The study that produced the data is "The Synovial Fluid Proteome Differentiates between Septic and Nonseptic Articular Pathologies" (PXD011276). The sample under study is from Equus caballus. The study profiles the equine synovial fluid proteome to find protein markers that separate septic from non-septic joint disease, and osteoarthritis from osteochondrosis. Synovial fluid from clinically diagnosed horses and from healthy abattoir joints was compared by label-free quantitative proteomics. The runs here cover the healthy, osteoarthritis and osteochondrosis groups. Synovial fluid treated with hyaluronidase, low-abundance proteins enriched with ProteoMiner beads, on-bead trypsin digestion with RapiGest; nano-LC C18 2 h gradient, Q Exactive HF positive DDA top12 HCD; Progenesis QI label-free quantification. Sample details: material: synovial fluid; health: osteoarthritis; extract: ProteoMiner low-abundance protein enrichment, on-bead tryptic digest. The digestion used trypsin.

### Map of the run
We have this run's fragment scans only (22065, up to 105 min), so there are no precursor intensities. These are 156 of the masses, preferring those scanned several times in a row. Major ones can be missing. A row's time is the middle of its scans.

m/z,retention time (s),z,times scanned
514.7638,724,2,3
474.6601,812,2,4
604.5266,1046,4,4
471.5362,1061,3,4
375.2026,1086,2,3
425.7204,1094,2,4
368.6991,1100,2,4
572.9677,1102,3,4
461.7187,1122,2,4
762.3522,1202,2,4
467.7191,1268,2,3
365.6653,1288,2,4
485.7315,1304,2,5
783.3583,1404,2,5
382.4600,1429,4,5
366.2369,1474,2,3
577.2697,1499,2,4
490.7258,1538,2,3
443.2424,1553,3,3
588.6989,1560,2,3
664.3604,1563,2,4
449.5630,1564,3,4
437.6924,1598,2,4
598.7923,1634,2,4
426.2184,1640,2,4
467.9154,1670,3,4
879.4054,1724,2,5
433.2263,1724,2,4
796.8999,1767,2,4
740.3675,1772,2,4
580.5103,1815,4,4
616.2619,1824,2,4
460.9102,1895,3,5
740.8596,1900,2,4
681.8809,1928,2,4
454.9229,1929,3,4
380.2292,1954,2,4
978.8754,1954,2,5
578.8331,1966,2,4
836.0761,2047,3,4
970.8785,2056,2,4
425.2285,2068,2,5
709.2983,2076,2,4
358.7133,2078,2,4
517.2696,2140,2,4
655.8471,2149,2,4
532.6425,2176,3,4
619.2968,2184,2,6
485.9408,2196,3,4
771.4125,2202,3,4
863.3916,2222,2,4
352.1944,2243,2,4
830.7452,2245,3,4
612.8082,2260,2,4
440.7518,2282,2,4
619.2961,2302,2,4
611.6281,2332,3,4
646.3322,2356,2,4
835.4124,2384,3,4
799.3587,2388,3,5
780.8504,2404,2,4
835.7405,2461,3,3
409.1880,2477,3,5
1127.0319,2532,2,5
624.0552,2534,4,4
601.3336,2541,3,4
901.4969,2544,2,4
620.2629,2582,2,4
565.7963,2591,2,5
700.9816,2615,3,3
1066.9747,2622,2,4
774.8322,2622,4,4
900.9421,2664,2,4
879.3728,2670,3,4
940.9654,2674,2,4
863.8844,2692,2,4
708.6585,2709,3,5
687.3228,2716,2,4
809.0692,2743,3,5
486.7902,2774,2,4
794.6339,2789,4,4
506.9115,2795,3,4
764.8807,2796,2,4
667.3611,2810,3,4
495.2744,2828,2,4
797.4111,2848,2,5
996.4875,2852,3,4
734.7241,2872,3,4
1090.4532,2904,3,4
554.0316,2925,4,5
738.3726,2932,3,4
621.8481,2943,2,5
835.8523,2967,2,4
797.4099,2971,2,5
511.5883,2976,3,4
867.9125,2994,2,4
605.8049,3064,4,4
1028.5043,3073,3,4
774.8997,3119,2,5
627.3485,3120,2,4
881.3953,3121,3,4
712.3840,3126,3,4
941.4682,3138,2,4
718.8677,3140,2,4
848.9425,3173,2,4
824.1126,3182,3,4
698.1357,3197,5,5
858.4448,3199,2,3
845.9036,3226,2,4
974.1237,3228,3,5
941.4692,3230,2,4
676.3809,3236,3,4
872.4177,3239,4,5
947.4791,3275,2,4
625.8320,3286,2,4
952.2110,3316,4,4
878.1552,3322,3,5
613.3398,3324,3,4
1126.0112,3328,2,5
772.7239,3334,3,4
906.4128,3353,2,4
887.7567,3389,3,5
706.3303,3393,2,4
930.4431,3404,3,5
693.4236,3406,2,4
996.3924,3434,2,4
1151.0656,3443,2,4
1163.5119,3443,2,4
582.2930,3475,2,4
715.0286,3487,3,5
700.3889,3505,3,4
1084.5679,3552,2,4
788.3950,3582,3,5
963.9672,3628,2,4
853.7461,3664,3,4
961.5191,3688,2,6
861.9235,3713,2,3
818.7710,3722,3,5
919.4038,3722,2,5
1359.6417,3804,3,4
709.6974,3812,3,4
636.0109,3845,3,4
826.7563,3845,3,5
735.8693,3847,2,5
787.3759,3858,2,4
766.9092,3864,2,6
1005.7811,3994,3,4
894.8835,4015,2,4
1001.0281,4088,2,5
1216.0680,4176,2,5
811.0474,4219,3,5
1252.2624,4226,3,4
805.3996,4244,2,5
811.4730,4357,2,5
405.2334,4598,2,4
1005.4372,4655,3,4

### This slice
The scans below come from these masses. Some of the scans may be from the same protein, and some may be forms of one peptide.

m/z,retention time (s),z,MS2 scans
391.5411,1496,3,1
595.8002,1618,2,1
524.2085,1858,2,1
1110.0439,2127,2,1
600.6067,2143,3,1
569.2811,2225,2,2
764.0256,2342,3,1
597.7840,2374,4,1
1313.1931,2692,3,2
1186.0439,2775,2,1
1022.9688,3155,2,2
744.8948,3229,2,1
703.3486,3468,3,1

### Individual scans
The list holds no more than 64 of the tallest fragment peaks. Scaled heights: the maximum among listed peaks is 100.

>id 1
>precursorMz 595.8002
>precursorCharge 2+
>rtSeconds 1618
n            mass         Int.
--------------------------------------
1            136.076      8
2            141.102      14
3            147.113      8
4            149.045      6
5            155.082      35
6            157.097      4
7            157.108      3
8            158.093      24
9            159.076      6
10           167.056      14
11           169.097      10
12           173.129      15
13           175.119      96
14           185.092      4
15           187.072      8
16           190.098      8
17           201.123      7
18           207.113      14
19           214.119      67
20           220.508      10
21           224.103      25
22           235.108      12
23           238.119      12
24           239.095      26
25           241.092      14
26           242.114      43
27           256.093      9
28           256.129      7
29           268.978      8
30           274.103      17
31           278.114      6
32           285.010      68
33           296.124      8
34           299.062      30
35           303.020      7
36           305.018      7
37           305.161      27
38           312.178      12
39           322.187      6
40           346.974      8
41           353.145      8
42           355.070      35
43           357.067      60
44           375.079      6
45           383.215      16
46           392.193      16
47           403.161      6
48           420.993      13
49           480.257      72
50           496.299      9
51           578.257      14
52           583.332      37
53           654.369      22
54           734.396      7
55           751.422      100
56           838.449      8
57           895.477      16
Candidates, best first:
#1 [Gln->pyro-Glu]-QSPGSPASLAHR (prob. 99%)
From: Basement membrane-specific heparan sulfate proteoglycan core protein (HSPG2, F7DMY7)
Fragment matches:
y(7)	751.422
y(1)	175.119
internal-SPG	242.114
y(5)	583.332
internal-SPG-18	224.103
y(1)-17	158.093
y(6)	654.369
y(9)	895.477
y(3)	383.215
internal-SPA-18	238.119
y(2)	312.178
y(4)	496.299
y(8)	838.449
b(4)	353.145
b(3)	296.124
internal-SPA	256.129
y(7)-17	734.396
b(3)-18	278.114
internal-LAH	322.187
y(1)-18	157.108

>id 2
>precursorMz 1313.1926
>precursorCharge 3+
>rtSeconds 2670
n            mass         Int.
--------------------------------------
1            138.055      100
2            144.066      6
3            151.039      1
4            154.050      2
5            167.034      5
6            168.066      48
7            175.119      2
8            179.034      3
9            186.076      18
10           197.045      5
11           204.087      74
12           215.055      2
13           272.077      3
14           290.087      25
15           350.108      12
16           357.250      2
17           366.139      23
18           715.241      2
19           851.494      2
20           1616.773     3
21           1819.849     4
Candidates, best first: unknown

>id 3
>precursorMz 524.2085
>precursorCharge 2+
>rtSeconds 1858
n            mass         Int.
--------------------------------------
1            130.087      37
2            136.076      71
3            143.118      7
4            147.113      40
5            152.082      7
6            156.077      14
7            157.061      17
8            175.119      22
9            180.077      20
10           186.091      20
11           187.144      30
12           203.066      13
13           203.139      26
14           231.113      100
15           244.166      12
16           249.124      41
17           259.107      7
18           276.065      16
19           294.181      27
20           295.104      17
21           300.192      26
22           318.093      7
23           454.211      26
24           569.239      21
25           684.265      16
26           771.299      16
Candidates, best first:
#1 EFSDDC[Carbamidomethyl]FK (prob. 99%)
From: Lysosomal Pro-X carboxypeptidase (PRCP, F6UJZ8)
Fragment matches:
a(2)	249.124
y(1)	147.113
y(1)-17	130.087
y(2)	294.181
y(3)	454.211
y(4)	569.239
y(6)	771.299
y(5)	684.265
internal-SDD	318.093
b(2)-18	259.107

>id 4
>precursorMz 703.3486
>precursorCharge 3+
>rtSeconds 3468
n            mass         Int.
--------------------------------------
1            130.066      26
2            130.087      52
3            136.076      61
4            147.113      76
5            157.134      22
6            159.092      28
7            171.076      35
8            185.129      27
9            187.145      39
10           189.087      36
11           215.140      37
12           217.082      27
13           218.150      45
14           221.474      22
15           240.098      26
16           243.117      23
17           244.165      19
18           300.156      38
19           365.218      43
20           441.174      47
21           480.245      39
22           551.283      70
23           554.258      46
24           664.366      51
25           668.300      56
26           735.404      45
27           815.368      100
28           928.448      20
Candidates, best first:
#1 DSTHLNFLTSEQALADFAK (prob. 99%)
From: Lysosomal Pro-X carboxypeptidase (PRCP, F6UJZ8)
Fragment matches:
b(7)	815.368
y(1)	147.113
y(5)	551.283
b(6)	668.300
y(1)-17	130.087
y(6)	664.366
b(4)	441.174
b(5)	554.258
y(2)	218.150
y(7)	735.404
y(3)	365.218
y(4)	480.245
internal-LT-28	187.145
internal-LAD	300.156
internal-LT	215.140
internal-ST	189.087
internal-ST-18	171.076
internal-AL	185.129
internal-SE	217.082
internal-AL-28	157.134
b(8)	928.448

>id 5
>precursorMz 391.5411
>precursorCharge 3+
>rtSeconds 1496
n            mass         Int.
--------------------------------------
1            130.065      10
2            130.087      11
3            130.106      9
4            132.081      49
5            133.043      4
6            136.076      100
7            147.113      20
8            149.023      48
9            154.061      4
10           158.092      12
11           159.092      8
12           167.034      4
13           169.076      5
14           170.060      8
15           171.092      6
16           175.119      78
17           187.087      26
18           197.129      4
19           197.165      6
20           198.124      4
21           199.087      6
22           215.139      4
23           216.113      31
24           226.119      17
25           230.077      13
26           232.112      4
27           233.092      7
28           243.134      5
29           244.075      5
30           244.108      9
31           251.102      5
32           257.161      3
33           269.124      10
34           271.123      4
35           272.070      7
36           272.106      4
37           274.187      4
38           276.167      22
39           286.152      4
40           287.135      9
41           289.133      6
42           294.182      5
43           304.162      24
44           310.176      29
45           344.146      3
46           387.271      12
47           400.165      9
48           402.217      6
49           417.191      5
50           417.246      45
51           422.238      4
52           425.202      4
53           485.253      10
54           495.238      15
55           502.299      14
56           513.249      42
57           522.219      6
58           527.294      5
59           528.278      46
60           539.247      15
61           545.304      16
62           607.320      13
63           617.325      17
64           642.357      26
Candidates, best first:
#1 EC[Carbamidomethyl]KIPQIER (prob. 99%)
From: Complement factor H (CFH, F7E3H8)
Fragment matches:
y(1)	175.119
y(4)-17	528.278
y(3)	417.246
b(4)-18	513.249
y(5)	642.357
y(2)	304.162
y(4)	545.304
y(1)-17	158.092
b(3)-18	400.165
y(2)-17	287.135
b(2)-18	272.070
internal-C[Carbamidomethyl]KI	402.217
y(4)-18	527.294
Imm-C(cam)	133.043
y(2)-18	286.152

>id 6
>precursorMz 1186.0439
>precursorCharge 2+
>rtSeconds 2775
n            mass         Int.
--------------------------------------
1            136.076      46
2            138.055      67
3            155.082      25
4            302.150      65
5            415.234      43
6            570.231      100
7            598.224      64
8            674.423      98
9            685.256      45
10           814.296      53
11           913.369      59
Candidates, best first:
#1 [Gln->pyro-Glu]-QEYGHSEVVEC[Carbamidomethyl]VC[Carbamidomethyl]HPGFLLK (prob. 90%)
From: Complement factor H (CFH, F7E3H8)
Fragment matches:
a(5)	570.231
y(6)	674.423
internal-PGF	302.150
b(5)	598.224
b(8)	913.369
b(7)	814.296
Imm-Y	136.076
b(6)	685.256
internal-PGFL	415.234
internal-PG	155.082

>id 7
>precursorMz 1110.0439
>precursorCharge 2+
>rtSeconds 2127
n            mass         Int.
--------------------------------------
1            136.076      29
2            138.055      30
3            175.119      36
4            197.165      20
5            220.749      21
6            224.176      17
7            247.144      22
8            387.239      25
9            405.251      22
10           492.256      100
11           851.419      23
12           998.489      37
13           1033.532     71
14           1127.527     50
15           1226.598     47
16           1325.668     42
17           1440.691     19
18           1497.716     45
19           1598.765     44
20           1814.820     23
Candidates, best first:
#1 KLYSETGDVVEFAC[Carbamidomethyl]KPGYR (prob. 99%)
From: Complement factor H (CFH, F7E3H8)
Fragment matches:
y(4)	492.256
y(9)	1127.527
y(10)	1226.598
y(13)	1497.716
y(14)	1598.765
y(11)	1325.668
y(8)	998.489
y(1)	175.119
Imm-Y	136.076
b(3)-18	387.239
y(7)	851.419
b(3)	405.251
y(12)	1440.691
b(2)-18	224.176

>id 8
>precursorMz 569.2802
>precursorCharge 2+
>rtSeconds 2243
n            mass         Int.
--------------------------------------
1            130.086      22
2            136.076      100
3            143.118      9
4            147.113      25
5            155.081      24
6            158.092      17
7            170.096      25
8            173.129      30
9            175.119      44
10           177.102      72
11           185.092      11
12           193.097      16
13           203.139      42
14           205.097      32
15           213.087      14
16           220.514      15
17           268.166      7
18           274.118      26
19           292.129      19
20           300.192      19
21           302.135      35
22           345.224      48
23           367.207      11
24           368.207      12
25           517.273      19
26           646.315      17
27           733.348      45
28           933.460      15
Candidates, best first:
#1 GFSLSEGDGIR (prob. 99%)
From: Complement factor H (CFH, F7E3H8)
Fragment matches:
a(2)	177.102
y(3)	345.224
y(7)	733.348
y(1)	175.119
b(2)	205.097
b(3)-18	274.118
y(5)	517.273
b(3)	292.129
y(1)-17	158.092
y(6)	646.315
y(9)	933.460

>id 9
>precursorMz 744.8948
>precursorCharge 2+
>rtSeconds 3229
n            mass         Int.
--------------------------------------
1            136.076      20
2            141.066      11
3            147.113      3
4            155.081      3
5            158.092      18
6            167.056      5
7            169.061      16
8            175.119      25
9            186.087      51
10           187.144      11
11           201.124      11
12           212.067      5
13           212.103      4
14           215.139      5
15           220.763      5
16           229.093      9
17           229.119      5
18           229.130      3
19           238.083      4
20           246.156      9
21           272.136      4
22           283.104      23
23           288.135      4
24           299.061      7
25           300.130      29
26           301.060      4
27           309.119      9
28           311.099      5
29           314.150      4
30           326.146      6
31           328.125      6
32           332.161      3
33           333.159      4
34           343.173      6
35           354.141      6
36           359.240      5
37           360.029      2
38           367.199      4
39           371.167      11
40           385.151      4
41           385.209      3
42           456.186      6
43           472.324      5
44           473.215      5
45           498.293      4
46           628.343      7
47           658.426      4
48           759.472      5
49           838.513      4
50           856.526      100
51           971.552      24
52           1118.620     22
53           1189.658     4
Candidates, best first:
#1 ANNAFDPTSVLLAR (prob. 99%)
From: Lysosomal Pro-X carboxypeptidase (PRCP, F6UJZ8)
Fragment matches:
y(8)	856.526
b(2)	186.087
b(3)	300.130
y(1)	175.119
y(9)	971.552
b(3)-17	283.104
y(10)	1118.620
a(2)	158.092
b(2)-17	169.061
b(4)	371.167
y(2)	246.156
internal-NN	229.093
b(4)-17	354.141
a(4)	343.173
y(4)	472.324
y(7)	759.472
y(3)	359.240
y(11)	1189.658
y(6)	658.426
a(3)	272.136
y(8)-18	838.513
internal-PTSVL	498.293
internal-PTSV	385.209
y(2)-17	229.130

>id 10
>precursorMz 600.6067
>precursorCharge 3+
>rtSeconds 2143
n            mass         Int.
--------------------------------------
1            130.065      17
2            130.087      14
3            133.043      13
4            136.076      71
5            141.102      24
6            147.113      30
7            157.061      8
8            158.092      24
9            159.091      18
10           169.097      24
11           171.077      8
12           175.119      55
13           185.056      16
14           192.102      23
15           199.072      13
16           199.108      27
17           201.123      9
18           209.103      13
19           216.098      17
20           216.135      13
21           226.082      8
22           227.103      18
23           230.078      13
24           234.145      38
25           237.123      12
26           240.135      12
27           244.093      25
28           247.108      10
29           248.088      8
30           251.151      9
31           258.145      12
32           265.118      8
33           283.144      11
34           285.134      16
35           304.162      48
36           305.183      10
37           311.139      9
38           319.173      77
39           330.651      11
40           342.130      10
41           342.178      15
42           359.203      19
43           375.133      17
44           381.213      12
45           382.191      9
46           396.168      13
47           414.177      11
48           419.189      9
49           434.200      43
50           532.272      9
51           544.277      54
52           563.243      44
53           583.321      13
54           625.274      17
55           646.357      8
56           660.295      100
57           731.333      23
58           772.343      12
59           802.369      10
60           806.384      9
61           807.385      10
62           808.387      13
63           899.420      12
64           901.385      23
Candidates, best first:
#1 NEMLHFEPAAPEDSGR (prob. 99%)
From: Basement membrane-specific heparan sulfate proteoglycan core protein (HSPG2, F7DMY7)
Fragment matches:
y(6)	660.295
y(3)	319.173
y(1)	175.119
y(5)	563.243
y(4)	434.200
b(2)	244.093
y(1)-17	158.092
b(7)	901.385
y(7)	731.333
a(2)	216.098
b(3)	375.133
b(5)	625.274
internal-HFE-18	396.168
y(9)	899.420
b(6)	772.343
internal-PAA	240.135
y(6)^2	330.651
internal-HFE	414.177
internal-PED	342.130
y(8)	802.369
internal-MLH	382.191
b(2)-18	226.082

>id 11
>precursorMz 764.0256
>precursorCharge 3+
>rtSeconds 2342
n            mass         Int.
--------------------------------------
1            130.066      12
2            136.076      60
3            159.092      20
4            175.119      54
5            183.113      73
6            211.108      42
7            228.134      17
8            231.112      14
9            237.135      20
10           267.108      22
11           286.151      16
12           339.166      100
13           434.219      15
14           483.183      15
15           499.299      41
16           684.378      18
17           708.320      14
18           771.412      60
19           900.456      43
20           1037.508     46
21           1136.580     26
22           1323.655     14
Candidates, best first:
#1 [Gln->pyro-Glu]-QVQFSEEHWVHESGQPVQR (prob. 99%)
From: Basement membrane-specific heparan sulfate proteoglycan core protein (HSPG2, F7DMY7)
Fragment matches:
b(3)	339.166
a(2)	183.113
y(7)	771.412
y(1)	175.119
y(9)	1037.508
y(8)	900.456
b(2)	211.108
y(4)	499.299
y(10)	1136.580
internal-EH	267.108
internal-VH	237.135
Imm-W	159.092
y(6)	684.378
internal-VQ	228.134
y(2)-17	286.151
internal-SEEH	483.183

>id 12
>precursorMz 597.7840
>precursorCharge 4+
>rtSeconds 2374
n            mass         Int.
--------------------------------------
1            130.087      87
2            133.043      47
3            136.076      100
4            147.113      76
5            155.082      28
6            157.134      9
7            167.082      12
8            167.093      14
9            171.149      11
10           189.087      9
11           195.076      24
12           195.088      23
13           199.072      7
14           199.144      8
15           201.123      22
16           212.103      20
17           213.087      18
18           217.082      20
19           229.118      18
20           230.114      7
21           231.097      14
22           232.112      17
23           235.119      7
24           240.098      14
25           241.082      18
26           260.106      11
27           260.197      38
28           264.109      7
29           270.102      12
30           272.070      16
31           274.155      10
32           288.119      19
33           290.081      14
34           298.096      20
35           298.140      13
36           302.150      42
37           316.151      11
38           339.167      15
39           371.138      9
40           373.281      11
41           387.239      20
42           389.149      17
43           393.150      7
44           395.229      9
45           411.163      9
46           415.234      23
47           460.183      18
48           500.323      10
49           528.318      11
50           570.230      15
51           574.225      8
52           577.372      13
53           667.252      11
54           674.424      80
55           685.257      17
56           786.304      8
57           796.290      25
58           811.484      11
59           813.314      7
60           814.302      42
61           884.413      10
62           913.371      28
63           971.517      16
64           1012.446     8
Candidates, best first:
#1 QEYGHSEVVEC[Carbamidomethyl]VC[Carbamidomethyl]HPGFLLK (prob. 90%)
From: Complement factor H (CFH, F7E3H8)
Fragment matches:
Imm-Y	136.076
y(1)-17	130.087
y(6)	674.424
y(1)	147.113
Imm-C(cam)	133.043
b(7)-17	814.302
internal-PGF	302.150
y(2)	260.197
b(8)-17	913.371
internal-PG	155.082
internal-GH	195.088
internal-PGFL	415.234
internal-EV-28	201.123
internal-C[Carbamidomethyl]H	298.096
internal-SE	217.082
b(4)-18	460.183
b(2)-17	241.082
internal-EV	229.118
internal-C[Carbamidomethyl]V-28	232.112
b(6)-17	685.257
internal-VEC[Carbamidomethyl]	389.149
y(8)	971.517
internal-EC[Carbamidomethyl]-18	272.070
internal-EC[Carbamidomethyl]	290.081
b(2)-18	240.098
internal-GH-28	167.093
y(5)	577.372
internal-SEV-18	298.140
internal-C[Carbamidomethyl]H-28	270.102
internal-C[Carbamidomethyl]V	260.106
internal-VV-28	171.149
internal-PGFLL	528.318
y(7)	811.484
y(3)	373.281
internal-SEV	316.151
internal-SE-28	189.087
internal-VEC[Carbamidomethyl]-18	371.138
internal-GHSE	411.163
internal-VV	199.144
b(9)-17	1012.446
b(7)-18	813.314
a(2)	230.114
internal-HP	235.119
internal-SE-18	199.072

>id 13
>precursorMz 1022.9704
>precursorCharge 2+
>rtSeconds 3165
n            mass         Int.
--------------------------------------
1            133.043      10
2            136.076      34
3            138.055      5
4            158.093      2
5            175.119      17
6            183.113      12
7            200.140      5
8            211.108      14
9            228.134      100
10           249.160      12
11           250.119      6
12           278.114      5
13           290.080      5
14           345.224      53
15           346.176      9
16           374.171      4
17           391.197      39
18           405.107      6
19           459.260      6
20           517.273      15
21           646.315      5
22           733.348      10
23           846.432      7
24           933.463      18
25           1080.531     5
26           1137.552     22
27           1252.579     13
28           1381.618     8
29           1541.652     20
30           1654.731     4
Relative to scan 8, this peptide measures about 907.38 Da heavier. Recurring here: that scan's y(1), y(3), y(5), y(6), y(7) and y(9).
Candidates, best first:
#1 LNYIC[Carbamidomethyl]EDGFSLSEGDGIR (prob. 99%)
From: Complement factor H (CFH, F7E3H8)
Fragment matches:
b(2)	228.134
y(3)	345.224
b(3)	391.197
Imm-Y	136.076
y(11)	1137.552
y(14)	1541.652
y(9)	933.463
y(1)	175.119
y(5)	517.273
b(2)-17	211.108
y(12)	1252.579
y(7)	733.348
Imm-C(cam)	133.043
y(13)	1381.618
y(8)	846.432
internal-NY-28	250.119
internal-C[Carbamidomethyl]ED	405.107
a(2)	200.140
y(6)	646.315
internal-NY	278.114
internal-C[Carbamidomethyl]E	290.080
y(10)	1080.531
b(3)-17	374.171
y(15)	1654.731
y(1)-17	158.093

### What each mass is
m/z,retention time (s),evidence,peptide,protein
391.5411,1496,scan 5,EC[Carbamidomethyl]KIPQIER,CFH
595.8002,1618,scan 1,[Gln->pyro-Glu]-QSPGSPASLAHR,HSPG2
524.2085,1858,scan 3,EFSDDC[Carbamidomethyl]FK,PRCP
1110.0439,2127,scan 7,KLYSETGDVVEFAC[Carbamidomethyl]KPGYR,CFH
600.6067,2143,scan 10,NEMLHFEPAAPEDSGR,HSPG2
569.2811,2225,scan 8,GFSLSEGDGIR,CFH
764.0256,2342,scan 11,[Gln->pyro-Glu]-QVQFSEEHWVHESGQPVQR,HSPG2
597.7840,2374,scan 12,QEYGHSEVVEC[Carbamidomethyl]VC[Carbamidomethyl]HPGFLLK,CFH
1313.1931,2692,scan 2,unknown,-
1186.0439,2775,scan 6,[Gln->pyro-Glu]-QEYGHSEVVEC[Carbamidomethyl]VC[Carbamidomethyl]HPGFLLK,CFH
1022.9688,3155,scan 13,LNYIC[Carbamidomethyl]EDGFSLSEGDGIR,CFH
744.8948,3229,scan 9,ANNAFDPTSVLLAR,PRCP
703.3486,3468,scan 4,DSTHLNFLTSEQALADFAK,PRCP

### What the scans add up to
- Scans 1, 10 and 11: 3 peptides of Basement membrane-specific heparan sulfate proteoglycan core protein (HSPG2, F7DMY7). These scans cover residues 683-701, 3381-3396 and 3742-3753 of its 4425 residues.
- Scans 3, 4 and 9: 3 peptides of Lysosomal Pro-X carboxypeptidase (PRCP, F6UJZ8). These scans cover residues 138-156, 390-397 and 462-475 of its 497 residues.
- Scans 5, 6, 7, 8, 12 and 13: 5 peptides of Complement factor H (CFH, F7E3H8). These scans cover residues 576-584, 655-674, 911-928 and 1143-1161 of its 1192 residues.